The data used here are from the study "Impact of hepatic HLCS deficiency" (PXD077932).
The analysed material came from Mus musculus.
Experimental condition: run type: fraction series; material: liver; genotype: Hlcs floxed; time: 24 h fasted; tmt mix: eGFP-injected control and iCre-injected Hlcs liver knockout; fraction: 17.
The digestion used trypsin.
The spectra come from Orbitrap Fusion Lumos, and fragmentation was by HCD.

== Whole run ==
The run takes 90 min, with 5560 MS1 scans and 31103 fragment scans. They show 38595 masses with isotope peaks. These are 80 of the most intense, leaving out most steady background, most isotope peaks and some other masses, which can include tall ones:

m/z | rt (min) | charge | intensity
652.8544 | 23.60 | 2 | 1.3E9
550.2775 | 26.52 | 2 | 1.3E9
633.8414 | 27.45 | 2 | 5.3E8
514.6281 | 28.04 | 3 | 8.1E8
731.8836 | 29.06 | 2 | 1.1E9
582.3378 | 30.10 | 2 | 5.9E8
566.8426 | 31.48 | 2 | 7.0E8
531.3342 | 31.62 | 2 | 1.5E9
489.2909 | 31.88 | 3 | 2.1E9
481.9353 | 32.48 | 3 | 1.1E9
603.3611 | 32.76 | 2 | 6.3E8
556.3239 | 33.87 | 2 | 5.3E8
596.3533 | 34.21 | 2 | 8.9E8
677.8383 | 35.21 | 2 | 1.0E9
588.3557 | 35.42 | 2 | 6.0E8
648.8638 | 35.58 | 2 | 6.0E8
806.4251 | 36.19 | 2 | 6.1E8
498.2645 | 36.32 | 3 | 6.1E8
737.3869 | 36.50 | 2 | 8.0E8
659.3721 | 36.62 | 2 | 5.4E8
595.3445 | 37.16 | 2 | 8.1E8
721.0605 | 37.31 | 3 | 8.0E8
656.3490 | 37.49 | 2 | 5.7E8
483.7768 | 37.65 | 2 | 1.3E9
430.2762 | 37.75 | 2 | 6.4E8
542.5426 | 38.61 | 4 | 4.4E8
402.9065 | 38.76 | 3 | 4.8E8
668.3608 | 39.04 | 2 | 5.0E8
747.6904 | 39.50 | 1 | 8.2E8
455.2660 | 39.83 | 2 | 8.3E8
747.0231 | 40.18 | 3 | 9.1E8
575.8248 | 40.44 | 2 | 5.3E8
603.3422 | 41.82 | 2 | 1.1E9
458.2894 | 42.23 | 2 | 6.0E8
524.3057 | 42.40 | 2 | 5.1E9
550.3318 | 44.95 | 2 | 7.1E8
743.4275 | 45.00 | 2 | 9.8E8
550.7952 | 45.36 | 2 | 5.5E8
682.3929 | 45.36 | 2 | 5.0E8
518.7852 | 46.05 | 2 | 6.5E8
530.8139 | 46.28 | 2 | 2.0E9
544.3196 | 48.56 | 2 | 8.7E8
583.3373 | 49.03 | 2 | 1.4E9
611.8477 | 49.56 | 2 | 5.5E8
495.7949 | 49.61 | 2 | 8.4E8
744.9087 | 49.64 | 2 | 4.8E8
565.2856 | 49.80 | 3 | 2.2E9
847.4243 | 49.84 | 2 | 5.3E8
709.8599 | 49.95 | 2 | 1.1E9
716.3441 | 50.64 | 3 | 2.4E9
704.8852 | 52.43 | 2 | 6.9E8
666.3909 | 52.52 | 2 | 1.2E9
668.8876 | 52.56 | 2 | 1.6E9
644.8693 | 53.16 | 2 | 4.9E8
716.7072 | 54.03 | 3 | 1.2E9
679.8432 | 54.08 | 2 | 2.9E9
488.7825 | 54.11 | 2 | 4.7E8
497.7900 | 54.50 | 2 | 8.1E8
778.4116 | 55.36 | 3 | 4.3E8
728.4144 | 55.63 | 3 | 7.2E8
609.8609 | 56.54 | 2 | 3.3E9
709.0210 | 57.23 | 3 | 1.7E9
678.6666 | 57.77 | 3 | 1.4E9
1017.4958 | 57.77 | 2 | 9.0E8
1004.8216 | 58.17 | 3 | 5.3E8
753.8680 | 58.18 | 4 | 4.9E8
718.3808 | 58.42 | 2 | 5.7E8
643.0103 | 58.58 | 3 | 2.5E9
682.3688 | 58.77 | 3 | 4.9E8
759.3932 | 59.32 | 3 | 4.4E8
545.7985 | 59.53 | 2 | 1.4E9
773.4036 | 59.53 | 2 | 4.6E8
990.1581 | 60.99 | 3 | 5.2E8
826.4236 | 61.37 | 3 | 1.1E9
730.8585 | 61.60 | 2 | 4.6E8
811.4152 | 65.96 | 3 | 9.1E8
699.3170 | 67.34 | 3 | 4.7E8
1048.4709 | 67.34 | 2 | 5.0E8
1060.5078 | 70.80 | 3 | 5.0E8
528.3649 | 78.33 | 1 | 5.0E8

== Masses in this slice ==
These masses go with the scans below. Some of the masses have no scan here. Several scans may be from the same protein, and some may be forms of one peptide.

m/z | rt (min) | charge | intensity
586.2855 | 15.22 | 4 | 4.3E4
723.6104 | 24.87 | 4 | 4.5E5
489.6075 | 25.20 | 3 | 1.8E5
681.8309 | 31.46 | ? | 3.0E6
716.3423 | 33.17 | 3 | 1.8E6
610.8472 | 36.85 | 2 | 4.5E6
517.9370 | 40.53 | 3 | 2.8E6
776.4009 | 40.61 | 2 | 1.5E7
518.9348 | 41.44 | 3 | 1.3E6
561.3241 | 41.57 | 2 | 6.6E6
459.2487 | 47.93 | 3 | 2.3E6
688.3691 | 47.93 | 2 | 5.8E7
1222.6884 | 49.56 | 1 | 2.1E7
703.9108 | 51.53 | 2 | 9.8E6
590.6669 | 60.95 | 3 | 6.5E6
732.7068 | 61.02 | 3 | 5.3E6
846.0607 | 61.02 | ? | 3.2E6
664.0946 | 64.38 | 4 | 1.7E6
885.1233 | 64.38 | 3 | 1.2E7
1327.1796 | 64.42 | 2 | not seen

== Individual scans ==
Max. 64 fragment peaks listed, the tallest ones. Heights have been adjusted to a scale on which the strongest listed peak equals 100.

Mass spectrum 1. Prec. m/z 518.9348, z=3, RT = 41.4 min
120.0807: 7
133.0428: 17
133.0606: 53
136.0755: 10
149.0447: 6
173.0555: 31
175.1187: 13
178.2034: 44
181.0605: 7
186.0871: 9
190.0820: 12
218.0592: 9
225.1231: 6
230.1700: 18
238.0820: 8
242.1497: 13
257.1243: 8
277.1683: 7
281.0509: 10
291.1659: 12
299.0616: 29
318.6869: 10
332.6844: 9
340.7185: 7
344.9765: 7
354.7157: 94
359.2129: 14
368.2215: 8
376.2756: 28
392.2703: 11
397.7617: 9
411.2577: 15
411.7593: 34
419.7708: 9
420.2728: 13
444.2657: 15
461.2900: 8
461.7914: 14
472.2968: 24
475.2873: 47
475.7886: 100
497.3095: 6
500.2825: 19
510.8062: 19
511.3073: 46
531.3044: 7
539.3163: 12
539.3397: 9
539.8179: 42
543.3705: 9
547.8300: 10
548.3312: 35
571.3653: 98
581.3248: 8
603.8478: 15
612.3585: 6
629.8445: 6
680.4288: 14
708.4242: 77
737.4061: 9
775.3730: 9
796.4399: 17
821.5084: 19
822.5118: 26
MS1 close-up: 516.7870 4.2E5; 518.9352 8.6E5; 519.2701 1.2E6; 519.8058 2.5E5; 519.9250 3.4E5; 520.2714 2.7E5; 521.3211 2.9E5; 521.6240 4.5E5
Candidate: [TMT6plex]-EIVHLQAGQC[Carbamidomethyl]GN
Reliability: tentative
Not ruled out: [TMT6plex]-EIVHIQAGQC[Carbamidomethyl]GN (tentative)
Mass alone cannot separate the I and L versions.
Protein: Tubulin beta-4B chain (Tubb4b, P68372) (or a close relative)
Peak assignments for the first candidate: 133.0606 = y(1), 190.0820 = y(2), 359.2129 = b(1), 472.2968 = b(2), 571.3653 = b(3), 708.4242 = b(4), 354.7157 = b(4)(2+), 821.5084 = b(5), 411.2577 = b(5)(2+), 475.2873 = b(6)(2+), 510.8062 = b(7)(2+), 539.3163 = b(8)(2+), 173.0555 = y(2)-17, 543.3705 = a(3), 680.4288 = a(4), 257.1243 = int QAG, 133.0428 = C(cam) immonium, 230.1700 = intact tag

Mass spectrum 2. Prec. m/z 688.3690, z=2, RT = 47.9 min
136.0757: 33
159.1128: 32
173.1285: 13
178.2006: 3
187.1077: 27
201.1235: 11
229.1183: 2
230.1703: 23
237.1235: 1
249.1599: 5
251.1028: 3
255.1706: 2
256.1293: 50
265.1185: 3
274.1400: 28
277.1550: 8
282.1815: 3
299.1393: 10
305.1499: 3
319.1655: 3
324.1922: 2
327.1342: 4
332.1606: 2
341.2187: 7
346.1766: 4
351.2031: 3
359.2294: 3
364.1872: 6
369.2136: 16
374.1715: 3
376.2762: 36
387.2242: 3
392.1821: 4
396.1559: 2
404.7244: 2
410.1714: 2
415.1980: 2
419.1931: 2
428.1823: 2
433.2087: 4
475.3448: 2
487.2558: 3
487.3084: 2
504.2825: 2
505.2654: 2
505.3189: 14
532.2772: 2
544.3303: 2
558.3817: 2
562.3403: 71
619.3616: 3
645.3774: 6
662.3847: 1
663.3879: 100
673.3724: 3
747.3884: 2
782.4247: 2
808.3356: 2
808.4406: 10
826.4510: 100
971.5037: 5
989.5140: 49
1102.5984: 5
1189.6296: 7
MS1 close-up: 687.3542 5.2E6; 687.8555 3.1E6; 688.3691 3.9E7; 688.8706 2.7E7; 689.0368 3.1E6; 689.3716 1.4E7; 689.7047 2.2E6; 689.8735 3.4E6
Candidate: SVSLYYTGEK[TMT6plex]
Reliability: confident
Not ruled out: -
Protein: Nucleolin (Ncl, P09405)
Peak assignments: 376.2762 = y(1), 505.3189 = y(2), 562.3403 = y(3), 663.3879 = y(4), 826.4510 = y(5), 989.5140 = y(6), 1102.5984 = y(7), 1189.6296 = y(8), 187.1077 = b(2), 274.1400 = b(3), 387.2242 = b(4), 487.3084 = y(2)-18, 544.3303 = y(3)-18, 645.3774 = y(4)-18, 808.4406 = y(5)-18, 404.7244 = y(5)-18(2+), 971.5037 = y(6)-18, 256.1293 = b(3)-18, 369.2136 = b(4)-18, 532.2772 = b(5)-18, 159.1128 = a(2), 359.2294 = a(4), 173.1285 = int SL-28, 201.1235 = int SL, 237.1235 = int YT-28, 249.1599 = int LY-28, 265.1185 = int YT, 277.1550 = int LY, 299.1393 = int YY-28, 327.1342 = int YY, 346.1766 = int SLY-18, 364.1872 = int SLY, 410.1714 = int YYT-18, 428.1823 = int YYT, 136.0757 = Y immonium, 230.1703 = intact tag

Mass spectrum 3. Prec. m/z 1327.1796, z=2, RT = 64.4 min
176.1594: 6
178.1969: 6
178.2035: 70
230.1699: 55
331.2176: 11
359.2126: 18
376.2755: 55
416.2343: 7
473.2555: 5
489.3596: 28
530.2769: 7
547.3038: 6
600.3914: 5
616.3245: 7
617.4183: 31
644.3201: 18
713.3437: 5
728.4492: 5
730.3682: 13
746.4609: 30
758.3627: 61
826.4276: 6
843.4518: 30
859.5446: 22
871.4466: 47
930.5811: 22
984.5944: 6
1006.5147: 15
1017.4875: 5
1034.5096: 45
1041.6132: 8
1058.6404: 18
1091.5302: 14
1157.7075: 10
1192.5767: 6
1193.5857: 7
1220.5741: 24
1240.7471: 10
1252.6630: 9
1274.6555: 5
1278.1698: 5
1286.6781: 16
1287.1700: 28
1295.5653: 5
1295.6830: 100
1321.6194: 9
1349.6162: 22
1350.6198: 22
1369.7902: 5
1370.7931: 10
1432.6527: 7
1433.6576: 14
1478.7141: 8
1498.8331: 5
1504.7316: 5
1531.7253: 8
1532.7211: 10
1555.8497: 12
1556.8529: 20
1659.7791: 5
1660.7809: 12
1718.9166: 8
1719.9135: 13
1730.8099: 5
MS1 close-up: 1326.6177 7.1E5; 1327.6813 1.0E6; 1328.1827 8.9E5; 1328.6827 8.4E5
Candidate: [TMT6plex]-EGGGNNLYGEEM[Oxidation]VQALEQLK[TMT6plex]
Reliability: confident
Not ruled out: -
Protein: Glutathione synthetase (Gss, P51855)
Peak assignments: 376.2755 = y(1), 489.3596 = y(2), 617.4183 = y(3), 746.4609 = y(4), 859.5446 = y(5), 930.5811 = y(6), 1058.6404 = y(7), 1157.7075 = y(8), 359.2126 = b(1), 416.2343 = b(2), 473.2555 = b(3), 530.2769 = b(4), 644.3201 = b(5), 758.3627 = b(6), 871.4466 = b(7), 1034.5096 = b(8), 1091.5302 = b(9), 1220.5741 = b(10), 1349.6162 = b(11), 600.3914 = y(3)-17, 728.4492 = y(4)-18, 1041.6132 = y(7)-17, 1240.7471 = y(9)-64, 1369.7902 = y(10)-64, 1498.8331 = y(11)-64, 1555.8497 = y(12)-64, 1718.9166 = y(13)-64, 1017.4875 = b(8)-17, 1432.6527 = b(12)-64, 1531.7253 = b(13)-64, 1659.7791 = b(14)-64, 1730.8099 = b(15)-64, 331.2176 = a(1), 616.3245 = a(5), 730.3682 = a(6), 843.4518 = a(7), 1006.5147 = a(8), 1192.5767 = a(10), 1321.6194 = a(11), 230.1699 = intact tag, 1193.5857 = a(10) isotope, 1350.6198 = b(11) isotope, 1532.7211 = b(13)-64 isotope, 1556.8529 = y(12)-64 isotope, 1719.9135 = y(13)-64 isotope

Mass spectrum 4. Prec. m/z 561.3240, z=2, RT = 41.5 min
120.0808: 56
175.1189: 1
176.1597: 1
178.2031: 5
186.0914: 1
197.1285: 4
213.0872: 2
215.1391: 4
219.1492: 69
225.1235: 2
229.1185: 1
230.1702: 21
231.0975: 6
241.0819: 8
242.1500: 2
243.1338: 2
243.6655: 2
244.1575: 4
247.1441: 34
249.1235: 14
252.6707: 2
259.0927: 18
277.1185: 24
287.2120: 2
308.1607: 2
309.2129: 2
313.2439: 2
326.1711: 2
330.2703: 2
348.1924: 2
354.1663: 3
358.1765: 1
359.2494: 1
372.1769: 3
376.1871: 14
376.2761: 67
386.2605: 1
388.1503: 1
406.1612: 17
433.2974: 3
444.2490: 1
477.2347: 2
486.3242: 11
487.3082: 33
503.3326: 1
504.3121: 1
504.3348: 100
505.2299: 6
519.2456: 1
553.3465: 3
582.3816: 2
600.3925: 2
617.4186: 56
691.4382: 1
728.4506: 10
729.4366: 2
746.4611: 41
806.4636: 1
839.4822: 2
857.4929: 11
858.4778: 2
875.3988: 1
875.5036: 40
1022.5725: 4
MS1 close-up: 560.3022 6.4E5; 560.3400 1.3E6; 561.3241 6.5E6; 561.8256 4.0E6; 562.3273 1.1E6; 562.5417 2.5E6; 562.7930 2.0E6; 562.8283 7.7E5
Candidate: VFEEIQK[TMT6plex]
Reliability: confident
Not ruled out: -
Protein: Nardilysin (Nrdc, Q8BHG1)
Peak assignments: 376.2761 = y(1), 504.3348 = y(2), 617.4186 = y(3), 746.4611 = y(4), 875.5036 = y(5), 1022.5725 = y(6), 247.1441 = b(2), 376.1871 = b(3), 505.2299 = b(4), 359.2494 = y(1)-17, 486.3242 = y(2)-18, 487.3082 = y(2)-17, 600.3925 = y(3)-17, 728.4506 = y(4)-18, 729.4366 = y(4)-17, 857.4929 = y(5)-18, 858.4778 = y(5)-17, 358.1765 = b(3)-18, 219.1492 = a(2), 348.1924 = a(3), 477.2347 = a(4), 215.1391 = int EI-28, 225.1235 = int EI-18, 231.0975 = int EE-28, 241.0819 = int EE-18, 242.1500 = int IQ, 243.1338 = int EI, 249.1235 = int FE-28, 259.0927 = int EE, 277.1185 = int FE, 354.1663 = int EEI-18, 372.1769 = int EEI, 388.1503 = int FEE-18, 406.1612 = int FEE, 519.2456 = int FEEI, 120.0808 = F immonium, 230.1702 = intact tag

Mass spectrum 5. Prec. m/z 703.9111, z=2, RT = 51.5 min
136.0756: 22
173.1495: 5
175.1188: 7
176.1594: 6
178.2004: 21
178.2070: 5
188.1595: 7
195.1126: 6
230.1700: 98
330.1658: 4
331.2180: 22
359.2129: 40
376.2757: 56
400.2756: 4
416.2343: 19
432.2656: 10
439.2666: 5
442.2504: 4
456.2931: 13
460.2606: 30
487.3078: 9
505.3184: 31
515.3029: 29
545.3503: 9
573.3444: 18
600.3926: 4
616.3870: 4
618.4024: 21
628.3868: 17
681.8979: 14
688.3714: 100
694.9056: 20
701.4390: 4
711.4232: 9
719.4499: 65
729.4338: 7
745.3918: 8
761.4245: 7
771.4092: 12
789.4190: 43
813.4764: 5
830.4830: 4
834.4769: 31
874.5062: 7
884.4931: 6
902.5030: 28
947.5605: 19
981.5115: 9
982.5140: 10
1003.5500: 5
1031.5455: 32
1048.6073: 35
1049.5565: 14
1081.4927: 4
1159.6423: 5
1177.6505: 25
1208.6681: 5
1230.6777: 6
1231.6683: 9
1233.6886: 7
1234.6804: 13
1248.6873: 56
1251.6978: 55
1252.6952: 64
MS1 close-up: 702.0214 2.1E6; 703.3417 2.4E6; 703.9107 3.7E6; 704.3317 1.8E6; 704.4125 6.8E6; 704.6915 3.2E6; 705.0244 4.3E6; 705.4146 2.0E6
Candidate: [TMT6plex]-ETLDTLEK[TMT6plex]
Reliability: confident
Not ruled out: -
Protein: Nardilysin (Nrdc, Q8BHG1)
Peak assignments: 376.2757 = y(1), 505.3184 = y(2), 618.4024 = y(3), 719.4499 = y(4), 834.4769 = y(5), 947.5605 = y(6), 1048.6073 = y(7), 359.2129 = b(1), 460.2606 = b(2), 573.3444 = b(3), 688.3714 = b(4), 789.4190 = b(5), 902.5030 = b(6), 1031.5455 = b(7), 487.3078 = y(2)-18, 600.3926 = y(3)-18, 701.4390 = y(4)-18, 442.2504 = b(2)-18, 771.4092 = b(5)-18, 884.4931 = b(6)-18, 331.2180 = a(1), 432.2656 = a(2), 545.3503 = a(3), 761.4245 = a(5), 874.5062 = a(6), 1003.5500 = a(7), 694.9056 = precursor-18(2+), 330.1658 = int TLD, 230.1700 = intact tag

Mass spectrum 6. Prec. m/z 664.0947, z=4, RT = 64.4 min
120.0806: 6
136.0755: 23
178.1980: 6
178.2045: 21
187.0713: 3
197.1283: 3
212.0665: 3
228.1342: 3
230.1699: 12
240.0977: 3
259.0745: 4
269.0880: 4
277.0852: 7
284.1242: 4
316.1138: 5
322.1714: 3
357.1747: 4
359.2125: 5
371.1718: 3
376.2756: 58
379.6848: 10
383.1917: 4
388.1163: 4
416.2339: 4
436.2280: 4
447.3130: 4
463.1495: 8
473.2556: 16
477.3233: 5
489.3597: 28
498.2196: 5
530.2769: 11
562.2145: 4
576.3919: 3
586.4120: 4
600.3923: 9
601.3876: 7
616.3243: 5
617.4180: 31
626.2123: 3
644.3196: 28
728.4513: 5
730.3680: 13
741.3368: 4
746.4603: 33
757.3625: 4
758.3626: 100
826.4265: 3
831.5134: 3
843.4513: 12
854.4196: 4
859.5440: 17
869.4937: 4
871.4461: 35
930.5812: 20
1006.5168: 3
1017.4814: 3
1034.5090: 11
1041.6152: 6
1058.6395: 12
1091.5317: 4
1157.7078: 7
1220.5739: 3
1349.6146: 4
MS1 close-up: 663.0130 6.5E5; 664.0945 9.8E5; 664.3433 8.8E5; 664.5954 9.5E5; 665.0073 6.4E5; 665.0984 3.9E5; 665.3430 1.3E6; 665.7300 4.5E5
The same neutral mass as scan 3, at another charge and at about the same time. Shared peaks include scan 3's y(1), y(2), y(3), y(4), y(5), y(6), y(7) and y(8).
Candidate: [TMT6plex]-EGGGNNLYGEEM[Oxidation]VQALEQLK[TMT6plex]
Reliability: confident
Not ruled out: -
Protein: Glutathione synthetase (Gss, P51855)
Peak assignments: 376.2756 = y(1), 489.3597 = y(2), 617.4180 = y(3), 746.4603 = y(4), 859.5440 = y(5), 930.5812 = y(6), 1058.6395 = y(7), 1157.7078 = y(8), 359.2125 = b(1), 416.2339 = b(2), 473.2556 = b(3), 530.2769 = b(4), 644.3196 = b(5), 758.3626 = b(6), 871.4461 = b(7), 1034.5090 = b(8), 1091.5317 = b(9), 1220.5739 = b(10), 1349.6146 = b(11), 600.3923 = y(3)-17, 728.4513 = y(4)-18, 1041.6152 = y(7)-17, 741.3368 = b(6)-17, 854.4196 = b(7)-17, 1017.4814 = b(8)-17, 616.3243 = a(5), 730.3680 = a(6), 843.4513 = a(7), 1006.5168 = a(8), 187.0713 = int GE, 228.1342 = int NL, 259.0745 = int EM[Oxidation]-18, 277.0852 = int EM[Oxidation], 316.1138 = int GEE, 463.1495 = int GEEM[Oxidation], 136.0755 = Y immonium, 230.1699 = intact tag

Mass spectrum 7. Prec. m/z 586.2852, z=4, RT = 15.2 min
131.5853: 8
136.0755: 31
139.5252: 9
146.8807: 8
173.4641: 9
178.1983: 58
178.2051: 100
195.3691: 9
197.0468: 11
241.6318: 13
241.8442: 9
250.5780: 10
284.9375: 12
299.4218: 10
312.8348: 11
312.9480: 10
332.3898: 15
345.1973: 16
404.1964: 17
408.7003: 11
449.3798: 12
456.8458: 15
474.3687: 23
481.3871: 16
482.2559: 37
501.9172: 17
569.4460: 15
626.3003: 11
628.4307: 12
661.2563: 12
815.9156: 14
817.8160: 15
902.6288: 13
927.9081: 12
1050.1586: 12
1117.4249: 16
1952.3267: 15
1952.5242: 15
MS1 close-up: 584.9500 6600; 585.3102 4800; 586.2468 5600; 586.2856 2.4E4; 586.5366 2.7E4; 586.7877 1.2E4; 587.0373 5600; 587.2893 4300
Candidate: unknown

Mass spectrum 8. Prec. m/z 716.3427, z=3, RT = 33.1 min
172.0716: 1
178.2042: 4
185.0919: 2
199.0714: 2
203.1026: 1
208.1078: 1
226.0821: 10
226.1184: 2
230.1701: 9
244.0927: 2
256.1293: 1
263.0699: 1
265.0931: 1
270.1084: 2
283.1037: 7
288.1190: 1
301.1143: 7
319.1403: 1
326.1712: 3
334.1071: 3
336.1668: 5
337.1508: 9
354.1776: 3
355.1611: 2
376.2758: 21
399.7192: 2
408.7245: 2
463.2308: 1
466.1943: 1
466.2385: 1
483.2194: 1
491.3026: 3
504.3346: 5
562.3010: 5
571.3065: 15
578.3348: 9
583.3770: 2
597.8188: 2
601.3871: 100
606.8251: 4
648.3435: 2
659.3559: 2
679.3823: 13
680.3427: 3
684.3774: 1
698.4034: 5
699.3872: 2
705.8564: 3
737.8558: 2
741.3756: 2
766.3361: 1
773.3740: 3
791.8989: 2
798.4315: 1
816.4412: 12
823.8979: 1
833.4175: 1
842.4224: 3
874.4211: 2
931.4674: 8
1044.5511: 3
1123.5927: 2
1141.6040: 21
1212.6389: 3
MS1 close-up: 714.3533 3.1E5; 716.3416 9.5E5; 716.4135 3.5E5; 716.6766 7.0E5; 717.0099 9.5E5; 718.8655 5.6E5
Candidate: ENGVTTADM[Oxidation]APLDHTSDK[TMT6plex]
Reliability: confident
Not ruled out: -
Protein: Ubiquitin carboxyl-terminal hydrolase 47 (Usp47, Q8BY87)
Peak assignments: 376.2758 = y(1), 491.3026 = y(2), 578.3348 = y(3), 679.3823 = y(4), 816.4412 = y(5), 408.7245 = y(5)(2+), 931.4674 = y(6), 466.2385 = y(6)(2+), 1044.5511 = y(7), 1141.6040 = y(8), 571.3065 = y(8)(2+), 1212.6389 = y(9), 606.8251 = y(9)(2+), 680.3427 = y(10)(2+), 737.8558 = y(11)(2+), 773.3740 = y(12)(2+), 823.8979 = y(13)(2+), 874.4211 = y(14)(2+), 244.0927 = b(2), 301.1143 = b(3), 798.4315 = y(5)-18, 399.7192 = y(5)-18(2+), 1123.5927 = y(8)-18, 562.3010 = y(8)-18(2+), 597.8188 = y(9)-18(2+), 648.3435 = y(10)-64(2+), 705.8564 = y(11)-64(2+), 741.3756 = y(12)-64(2+), 791.8989 = y(13)-64(2+), 842.4224 = y(14)-64(2+), 226.0821 = b(2)-18, 283.1037 = b(3)-18, 483.2194 = b(5)-18, 172.0716 = int NG, 185.0919 = int TT-18, 203.1026 = int TT, 263.0699 = int DM[Oxidation], 270.1084 = int TAD-18, 288.1190 = int TAD, 326.1712 = int PLD, 334.1071 = int ADM[Oxidation], 463.2308 = int PLDH, 230.1701 = intact tag

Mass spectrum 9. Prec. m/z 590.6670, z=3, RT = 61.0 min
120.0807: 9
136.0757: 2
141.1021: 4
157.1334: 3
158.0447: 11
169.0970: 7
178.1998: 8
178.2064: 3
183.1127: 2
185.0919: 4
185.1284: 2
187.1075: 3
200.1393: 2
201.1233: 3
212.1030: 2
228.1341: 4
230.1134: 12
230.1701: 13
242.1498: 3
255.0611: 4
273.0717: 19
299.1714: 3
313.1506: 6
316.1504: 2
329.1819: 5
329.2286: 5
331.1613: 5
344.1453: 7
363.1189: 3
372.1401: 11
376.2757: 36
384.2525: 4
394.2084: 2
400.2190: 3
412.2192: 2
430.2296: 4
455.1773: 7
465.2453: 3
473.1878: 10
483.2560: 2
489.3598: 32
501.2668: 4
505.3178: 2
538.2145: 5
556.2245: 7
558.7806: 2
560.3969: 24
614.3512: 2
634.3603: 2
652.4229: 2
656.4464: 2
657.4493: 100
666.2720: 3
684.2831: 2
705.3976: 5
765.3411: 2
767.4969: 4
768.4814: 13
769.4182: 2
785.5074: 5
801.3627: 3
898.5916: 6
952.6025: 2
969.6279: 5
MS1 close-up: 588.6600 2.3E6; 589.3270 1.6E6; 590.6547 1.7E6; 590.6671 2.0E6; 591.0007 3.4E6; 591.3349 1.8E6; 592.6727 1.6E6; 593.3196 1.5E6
Candidate: no peptide assigned

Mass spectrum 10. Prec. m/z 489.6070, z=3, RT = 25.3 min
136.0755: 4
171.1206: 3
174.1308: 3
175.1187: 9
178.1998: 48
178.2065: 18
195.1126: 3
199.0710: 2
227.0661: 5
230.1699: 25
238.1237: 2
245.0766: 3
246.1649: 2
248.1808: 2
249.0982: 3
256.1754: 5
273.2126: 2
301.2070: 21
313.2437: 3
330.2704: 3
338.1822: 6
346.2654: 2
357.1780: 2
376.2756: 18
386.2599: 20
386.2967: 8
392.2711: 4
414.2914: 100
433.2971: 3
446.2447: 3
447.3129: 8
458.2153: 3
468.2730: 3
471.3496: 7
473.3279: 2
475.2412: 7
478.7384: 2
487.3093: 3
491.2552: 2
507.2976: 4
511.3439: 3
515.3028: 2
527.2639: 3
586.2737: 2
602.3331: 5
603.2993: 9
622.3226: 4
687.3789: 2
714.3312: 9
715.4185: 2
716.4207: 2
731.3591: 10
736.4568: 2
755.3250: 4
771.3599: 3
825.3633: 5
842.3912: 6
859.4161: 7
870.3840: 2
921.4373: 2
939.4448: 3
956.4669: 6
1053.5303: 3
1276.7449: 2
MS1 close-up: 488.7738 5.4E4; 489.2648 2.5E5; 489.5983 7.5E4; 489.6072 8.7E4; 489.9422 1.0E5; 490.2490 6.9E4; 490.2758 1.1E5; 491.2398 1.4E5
Candidate: [TMT6plex]-ALPPQQQHYR
Reliability: confident
Not ruled out: -
Protein: Nardilysin (Nrdc, Q8BHG1)
Peak assignments: 175.1187 = y(1), 338.1822 = y(2), 475.2412 = y(3), 238.1237 = y(3)(2+), 603.2993 = y(4), 731.3591 = y(5), 859.4161 = y(6), 956.4669 = y(7), 478.7384 = y(7)(2+), 1053.5303 = y(8), 527.2639 = y(8)(2+), 301.2070 = b(1), 414.2914 = b(2), 511.3439 = b(3), 736.4568 = b(5), 458.2153 = y(3)-17, 586.2737 = y(4)-17, 714.3312 = y(5)-17, 842.3912 = y(6)-17, 939.4448 = y(7)-17, 273.2126 = a(1), 386.2967 = a(2), 195.1126 = int PP, 136.0755 = Y immonium, 230.1699 = intact tag

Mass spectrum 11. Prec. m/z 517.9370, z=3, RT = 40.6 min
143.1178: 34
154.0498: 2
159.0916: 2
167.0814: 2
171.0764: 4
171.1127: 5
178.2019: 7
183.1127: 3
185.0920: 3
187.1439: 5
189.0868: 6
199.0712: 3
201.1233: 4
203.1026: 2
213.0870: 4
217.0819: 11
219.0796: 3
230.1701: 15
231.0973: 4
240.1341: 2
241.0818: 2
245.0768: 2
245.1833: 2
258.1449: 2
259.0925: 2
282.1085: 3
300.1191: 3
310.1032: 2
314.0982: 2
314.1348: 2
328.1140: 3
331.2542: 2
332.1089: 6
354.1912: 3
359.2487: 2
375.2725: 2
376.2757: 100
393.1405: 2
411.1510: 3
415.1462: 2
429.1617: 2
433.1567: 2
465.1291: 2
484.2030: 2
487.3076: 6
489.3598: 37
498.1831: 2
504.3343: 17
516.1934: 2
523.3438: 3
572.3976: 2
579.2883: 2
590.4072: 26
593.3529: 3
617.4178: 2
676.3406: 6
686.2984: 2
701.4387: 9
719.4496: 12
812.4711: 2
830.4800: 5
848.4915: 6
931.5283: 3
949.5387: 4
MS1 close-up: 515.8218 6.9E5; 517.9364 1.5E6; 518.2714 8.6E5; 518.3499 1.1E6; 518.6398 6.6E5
Candidate: GLSEDTTEETLK[TMT6plex]
Reliability: confident
Not ruled out: -
Protein: Nucleolin (Ncl, P09405)
Peak assignments: 376.2757 = y(1), 489.3598 = y(2), 245.1833 = y(2)(2+), 590.4072 = y(3), 719.4496 = y(4), 848.4915 = y(5), 949.5387 = y(6), 171.1127 = b(2), 258.1449 = b(3), 359.2487 = y(1)-17, 572.3976 = y(3)-18, 701.4387 = y(4)-18, 830.4800 = y(5)-18, 931.5283 = y(6)-18, 240.1341 = b(3)-18, 484.2030 = b(5)-18, 686.2984 = b(7)-18, 143.1178 = a(2), 183.1127 = int LS-18, 185.0920 = int TT-18, 189.0868 = int SE-28, 199.0712 = int SE-18, 201.1233 = int LS, 203.1026 = int TT, 213.0870 = int TE-18, 217.0819 = int SE, 231.0973 = int TE, 241.0818 = int EE-18, 245.0768 = int ED, 259.0925 = int EE, 314.0982 = int SED-18, 332.1089 = int SED, 433.1567 = int SEDT, 230.1701 = intact tag

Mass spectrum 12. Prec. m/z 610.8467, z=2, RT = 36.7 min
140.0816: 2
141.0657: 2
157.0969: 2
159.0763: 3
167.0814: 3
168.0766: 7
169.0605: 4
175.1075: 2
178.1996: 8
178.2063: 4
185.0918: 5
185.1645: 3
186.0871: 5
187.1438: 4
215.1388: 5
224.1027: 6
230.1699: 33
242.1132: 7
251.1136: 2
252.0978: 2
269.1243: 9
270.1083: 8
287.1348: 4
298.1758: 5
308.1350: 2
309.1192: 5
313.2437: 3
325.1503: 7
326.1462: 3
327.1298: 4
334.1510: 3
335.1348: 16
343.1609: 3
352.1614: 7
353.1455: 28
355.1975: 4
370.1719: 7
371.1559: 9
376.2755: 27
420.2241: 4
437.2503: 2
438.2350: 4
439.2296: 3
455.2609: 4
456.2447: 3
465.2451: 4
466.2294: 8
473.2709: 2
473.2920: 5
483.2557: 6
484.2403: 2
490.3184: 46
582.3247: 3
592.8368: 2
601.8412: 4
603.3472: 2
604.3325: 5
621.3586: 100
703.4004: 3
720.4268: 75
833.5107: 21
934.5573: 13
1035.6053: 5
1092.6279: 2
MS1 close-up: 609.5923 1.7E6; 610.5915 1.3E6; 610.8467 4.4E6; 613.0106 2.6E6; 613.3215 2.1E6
Candidate: QGTTLVMNK[TMT6plex]
Reliability: confident
Not ruled out: -
Protein: Glutathione synthetase (Gss, P51855)
Peak assignments: 376.2755 = y(1), 490.3184 = y(2), 621.3586 = y(3), 720.4268 = y(4), 833.5107 = y(5), 934.5573 = y(6), 1035.6053 = y(7), 1092.6279 = y(8), 186.0871 = b(2), 287.1348 = b(3), 473.2920 = y(2)-17, 603.3472 = y(3)-18, 604.3325 = y(3)-17, 703.4004 = y(4)-17, 168.0766 = b(2)-18, 169.0605 = b(2)-17, 269.1243 = b(3)-18, 270.1083 = b(3)-17, 370.1719 = b(4)-18, 371.1559 = b(4)-17, 483.2557 = b(5)-18, 484.2403 = b(5)-17, 582.3247 = b(6)-18, 601.8412 = precursor-18(2+), 141.0657 = int GT-18, 159.0763 = int GT, 187.1438 = int TL-28, 215.1388 = int TL, 230.1699 = intact tag

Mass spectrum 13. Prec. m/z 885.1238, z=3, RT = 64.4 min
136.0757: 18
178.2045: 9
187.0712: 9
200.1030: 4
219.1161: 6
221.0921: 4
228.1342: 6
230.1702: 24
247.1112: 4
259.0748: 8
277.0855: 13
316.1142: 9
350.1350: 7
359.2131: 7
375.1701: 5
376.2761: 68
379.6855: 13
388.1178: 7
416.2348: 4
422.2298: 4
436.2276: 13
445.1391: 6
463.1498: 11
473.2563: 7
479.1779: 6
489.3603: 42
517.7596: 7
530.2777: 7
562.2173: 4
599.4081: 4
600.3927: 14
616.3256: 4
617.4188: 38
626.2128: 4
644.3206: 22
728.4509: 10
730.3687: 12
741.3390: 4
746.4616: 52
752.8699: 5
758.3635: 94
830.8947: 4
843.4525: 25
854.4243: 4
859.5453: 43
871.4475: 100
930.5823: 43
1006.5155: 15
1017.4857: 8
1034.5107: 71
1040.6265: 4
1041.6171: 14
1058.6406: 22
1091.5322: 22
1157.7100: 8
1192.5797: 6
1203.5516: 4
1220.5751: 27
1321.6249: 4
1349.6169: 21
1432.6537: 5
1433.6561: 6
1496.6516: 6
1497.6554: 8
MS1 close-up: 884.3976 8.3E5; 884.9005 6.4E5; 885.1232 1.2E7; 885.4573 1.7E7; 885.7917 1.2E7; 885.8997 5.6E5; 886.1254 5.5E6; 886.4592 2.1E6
The same neutral mass as scan 6, in a different charge state and at about the same time. Shared peaks include scan 6's y(1), y(2), y(3), y(4), y(5), y(6), y(7) and y(8).
Candidate: [TMT6plex]-EGGGNNLYGEEM[Oxidation]VQALEQLK[TMT6plex]
Reliability: confident
Not ruled out: -
Protein: Glutathione synthetase (Gss, P51855)
Peak assignments: 376.2761 = y(1), 489.3603 = y(2), 617.4188 = y(3), 746.4616 = y(4), 859.5453 = y(5), 930.5823 = y(6), 1058.6406 = y(7), 1157.7100 = y(8), 359.2131 = b(1), 416.2348 = b(2), 473.2563 = b(3), 530.2777 = b(4), 644.3206 = b(5), 758.3635 = b(6), 871.4475 = b(7), 1034.5107 = b(8), 1091.5322 = b(9), 1220.5751 = b(10), 1349.6169 = b(11), 1496.6516 = b(12), 599.4081 = y(3)-18, 600.3927 = y(3)-17, 728.4509 = y(4)-18, 1040.6265 = y(7)-18, 1041.6171 = y(7)-17, 741.3390 = b(6)-17, 854.4243 = b(7)-17, 1017.4857 = b(8)-17, 1203.5516 = b(10)-17, 1432.6537 = b(12)-64, 616.3256 = a(5), 730.3687 = a(6), 843.4525 = a(7), 1006.5155 = a(8), 1192.5797 = a(10), 1321.6249 = a(11), 187.0712 = int GE, 200.1030 = int QA, 219.1161 = int M[Oxidation]V-28, 221.0921 = int YG, 228.1342 = int NL, 247.1112 = int M[Oxidation]V, 259.0748 = int EM[Oxidation]-18, 277.0855 = int EM[Oxidation], 316.1142 = int GEE, 350.1350 = int YGE, 375.1701 = int M[Oxidation]VQ, 463.1498 = int GEEM[Oxidation], 479.1779 = int YGEE, 136.0757 = Y immonium, 230.1702 = intact tag, 1433.6561 = b(12)-64 isotope, 1497.6554 = b(12) isotope

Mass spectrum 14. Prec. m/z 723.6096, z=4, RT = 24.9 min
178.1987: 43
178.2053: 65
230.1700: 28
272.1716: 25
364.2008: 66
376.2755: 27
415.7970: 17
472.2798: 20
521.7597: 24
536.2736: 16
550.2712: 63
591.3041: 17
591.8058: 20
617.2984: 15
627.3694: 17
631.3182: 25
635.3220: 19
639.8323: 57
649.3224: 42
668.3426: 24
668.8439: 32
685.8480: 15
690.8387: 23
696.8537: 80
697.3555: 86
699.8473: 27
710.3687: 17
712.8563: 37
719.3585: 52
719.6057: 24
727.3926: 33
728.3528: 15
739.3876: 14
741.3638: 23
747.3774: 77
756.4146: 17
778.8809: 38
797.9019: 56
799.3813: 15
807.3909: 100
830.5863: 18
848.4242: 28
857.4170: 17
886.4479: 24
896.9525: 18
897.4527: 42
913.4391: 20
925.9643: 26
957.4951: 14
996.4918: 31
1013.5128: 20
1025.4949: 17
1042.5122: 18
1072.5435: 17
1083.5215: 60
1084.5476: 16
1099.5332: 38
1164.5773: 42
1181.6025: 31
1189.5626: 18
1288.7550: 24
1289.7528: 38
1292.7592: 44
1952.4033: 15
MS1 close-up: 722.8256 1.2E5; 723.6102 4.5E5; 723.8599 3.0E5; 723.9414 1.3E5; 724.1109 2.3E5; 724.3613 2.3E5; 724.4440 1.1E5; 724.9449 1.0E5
Candidate: [TMT6plex]-REPDSNGGGPTTTGGPPAGAEEAQRPR
Reliability: confident
Not ruled out: -
Protein: Protein MTSS 1 (Mtss1, Q8R1S4)
Peak assignments: 272.1716 = y(2), 627.3694 = y(5), 756.4146 = y(6), 1013.5128 = y(9), 1084.5476 = y(10), 1181.6025 = y(11), 591.3041 = y(11)(2+), 639.8323 = y(12)(2+), 668.3426 = y(13)(2+), 696.8537 = y(14)(2+), 747.3774 = y(15)(2+), 797.9019 = y(16)(2+), 848.4242 = y(17)(2+), 896.9525 = y(18)(2+), 727.3926 = b(4), 364.2008 = b(4)(2+), 1042.5122 = b(8), 521.7597 = b(8)(2+), 1099.5332 = b(9), 550.2712 = b(9)(2+), 649.3224 = b(11)(2+), 699.8473 = b(12)(2+), 778.8809 = b(14)(2+), 807.3909 = b(15)(2+), 739.3876 = y(6)-17, 996.4918 = y(9)-17, 1164.5773 = y(11)-17, 631.3182 = y(12)-17(2+), 710.3687 = b(4)-17, 1025.4949 = b(8)-17, 690.8387 = b(12)-18(2+), 741.3638 = b(13)-18(2+), 719.3585 = precursor-17(4+), 230.1700 = intact tag, 591.8058 = y(11)(2+) isotope, 668.8439 = y(13)(2+) isotope, 697.3555 = y(14)(2+) isotope, 719.6057 = precursor-17(4+) isotope

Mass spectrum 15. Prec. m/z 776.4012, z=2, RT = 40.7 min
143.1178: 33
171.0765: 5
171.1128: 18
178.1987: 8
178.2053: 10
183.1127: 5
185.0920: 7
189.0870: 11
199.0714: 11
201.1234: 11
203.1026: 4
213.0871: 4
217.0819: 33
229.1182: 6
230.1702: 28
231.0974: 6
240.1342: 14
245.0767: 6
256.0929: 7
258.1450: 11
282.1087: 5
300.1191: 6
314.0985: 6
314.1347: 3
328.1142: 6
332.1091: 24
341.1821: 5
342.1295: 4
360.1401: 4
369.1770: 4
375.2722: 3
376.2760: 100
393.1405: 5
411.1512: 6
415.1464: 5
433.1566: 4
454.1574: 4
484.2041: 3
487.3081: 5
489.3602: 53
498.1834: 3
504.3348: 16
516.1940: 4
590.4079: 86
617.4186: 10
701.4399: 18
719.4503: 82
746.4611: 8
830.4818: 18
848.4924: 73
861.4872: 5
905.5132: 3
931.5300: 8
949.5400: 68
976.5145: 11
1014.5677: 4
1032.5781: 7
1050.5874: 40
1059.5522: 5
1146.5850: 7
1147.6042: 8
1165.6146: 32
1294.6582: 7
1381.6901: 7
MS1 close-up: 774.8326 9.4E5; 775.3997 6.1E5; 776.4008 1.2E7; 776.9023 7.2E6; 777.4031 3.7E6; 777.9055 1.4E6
The same neutral mass as scan 11, in a different charge state and at about the same time. The peaks in common include scan 11's b(2), b(3), y(1), y(2), y(3), y(4), y(5) and y(6).
Candidate: GLSEDTTEETLK[TMT6plex]
Reliability: confident
Not ruled out: -
Protein: Nucleolin (Ncl, P09405)
Peak assignments: 376.2760 = y(1), 489.3602 = y(2), 590.4079 = y(3), 719.4503 = y(4), 848.4924 = y(5), 949.5400 = y(6), 1050.5874 = y(7), 1165.6146 = y(8), 1294.6582 = y(9), 1381.6901 = y(10), 171.1128 = b(2), 258.1450 = b(3), 701.4399 = y(4)-18, 830.4818 = y(5)-18, 931.5300 = y(6)-18, 1032.5781 = y(7)-18, 1147.6042 = y(8)-18, 240.1342 = b(3)-18, 369.1770 = b(4)-18, 484.2041 = b(5)-18, 143.1178 = a(2), 183.1127 = int LS-18, 185.0920 = int TT-18, 189.0870 = int SE-28, 199.0714 = int SE-18, 201.1234 = int LS, 203.1026 = int TT, 213.0871 = int TE-18, 217.0819 = int SE, 231.0974 = int TE, 245.0767 = int ED, 314.0985 = int SED-18, 332.1091 = int SED, 342.1295 = int TEE-18, 360.1401 = int TEE, 433.1566 = int SEDT, 230.1702 = intact tag

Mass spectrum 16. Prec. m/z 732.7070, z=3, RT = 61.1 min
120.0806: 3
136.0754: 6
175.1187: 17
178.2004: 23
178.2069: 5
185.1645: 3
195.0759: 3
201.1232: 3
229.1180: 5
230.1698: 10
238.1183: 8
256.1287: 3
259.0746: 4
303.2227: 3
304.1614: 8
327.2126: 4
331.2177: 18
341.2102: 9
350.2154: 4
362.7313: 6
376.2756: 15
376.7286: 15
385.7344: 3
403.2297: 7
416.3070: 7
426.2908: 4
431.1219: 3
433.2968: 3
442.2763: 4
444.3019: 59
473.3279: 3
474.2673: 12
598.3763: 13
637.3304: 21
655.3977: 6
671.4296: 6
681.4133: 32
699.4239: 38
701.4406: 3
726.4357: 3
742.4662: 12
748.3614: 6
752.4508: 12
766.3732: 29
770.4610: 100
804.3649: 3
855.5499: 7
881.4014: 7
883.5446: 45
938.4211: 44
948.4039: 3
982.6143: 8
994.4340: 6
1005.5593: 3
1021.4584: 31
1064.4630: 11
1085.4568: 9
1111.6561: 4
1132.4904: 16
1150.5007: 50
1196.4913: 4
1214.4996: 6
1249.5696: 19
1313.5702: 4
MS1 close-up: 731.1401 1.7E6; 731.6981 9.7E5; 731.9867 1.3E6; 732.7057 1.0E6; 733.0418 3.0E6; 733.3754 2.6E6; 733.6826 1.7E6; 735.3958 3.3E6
Candidate: [TMT6plex]-TIPGTALVEM[Oxidation]GDEYAVER
Reliability: confident
Not ruled out: -
Protein: Heterogeneous nuclear ribonucleoprotein L-like (Hnrnpll, Q921F4)
Peak assignments: 175.1187 = y(1), 304.1614 = y(2), 403.2297 = y(3), 474.2673 = y(4), 637.3304 = y(5), 766.3732 = y(6), 881.4014 = y(7), 938.4211 = y(8), 1085.4568 = y(9), 1214.4996 = y(10), 1313.5702 = y(11), 331.2177 = b(1), 444.3019 = b(2), 598.3763 = b(4), 699.4239 = b(5), 770.4610 = b(6), 883.5446 = b(7), 982.6143 = b(8), 1111.6561 = b(9), 748.3614 = y(6)-18, 1021.4584 = y(9)-64, 1150.5007 = y(10)-64, 1196.4913 = y(10)-18, 1249.5696 = y(11)-64, 426.2908 = b(2)-18, 681.4133 = b(5)-18, 752.4508 = b(6)-18, 303.2227 = a(1), 416.3070 = a(2), 671.4296 = a(5), 742.4662 = a(6), 855.5499 = a(7), 201.1232 = int VE-28, 229.1180 = int VE, 238.1183 = int PGT-18, 256.1287 = int PGT, 136.0754 = Y immonium, 230.1698 = intact tag

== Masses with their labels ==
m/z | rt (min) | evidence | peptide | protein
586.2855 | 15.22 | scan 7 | no label | -
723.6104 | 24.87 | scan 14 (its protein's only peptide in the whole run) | [TMT6plex]-REPDSNGGGPTTTGGPPAGAEEAQRPR | Mtss1 (rests on one peptide)
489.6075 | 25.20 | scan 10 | [TMT6plex]-ALPPQQQHYR | Nrdc
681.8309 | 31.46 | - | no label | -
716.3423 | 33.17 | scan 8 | ENGVTTADM[Oxidation]APLDHTSDK[TMT6plex] | Usp47
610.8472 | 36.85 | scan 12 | QGTTLVMNK[TMT6plex] | Gss
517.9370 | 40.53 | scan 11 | GLSEDTTEETLK[TMT6plex] | Ncl
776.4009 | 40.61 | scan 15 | GLSEDTTEETLK[TMT6plex] | Ncl
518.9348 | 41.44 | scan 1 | [TMT6plex]-EIVHLQAGQC[Carbamidomethyl]GN (I or L uncertain) | Tubb4b (or a close relative)
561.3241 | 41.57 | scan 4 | VFEEIQK[TMT6plex] | Nrdc
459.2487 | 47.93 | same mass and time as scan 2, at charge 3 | SVSLYYTGEK[TMT6plex] | Ncl
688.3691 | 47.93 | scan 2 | SVSLYYTGEK[TMT6plex] | Ncl
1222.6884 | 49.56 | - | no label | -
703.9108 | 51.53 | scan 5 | [TMT6plex]-ETLDTLEK[TMT6plex] | Nrdc
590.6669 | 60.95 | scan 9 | no label | -
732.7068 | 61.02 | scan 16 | [TMT6plex]-TIPGTALVEM[Oxidation]GDEYAVER | Hnrnpll
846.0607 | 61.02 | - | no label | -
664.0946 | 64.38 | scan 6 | [TMT6plex]-EGGGNNLYGEEM[Oxidation]VQALEQLK[TMT6plex] | Gss
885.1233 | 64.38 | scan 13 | [TMT6plex]-EGGGNNLYGEEM[Oxidation]VQALEQLK[TMT6plex] | Gss
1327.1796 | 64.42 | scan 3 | [TMT6plex]-EGGGNNLYGEEM[Oxidation]VQALEQLK[TMT6plex] | Gss

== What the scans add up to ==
- Scans 2, 11 and 15: 2 peptides of Nucleolin (Ncl, P09405). These scans cover residues 460-469 and 575-586 of its 707 residues.
- Scans 3, 6, 12 and 13: 2 peptides of Glutathione synthetase (Gss, P51855). These scans cover residues 368-387 and 435-443 of its 474 residues.
- Scans 4, 5 and 10: 3 peptides of Nardilysin (Nrdc, Q8BHG1). These scans cover residues 398-405, 456-465 and 552-558 of its 1161 residues.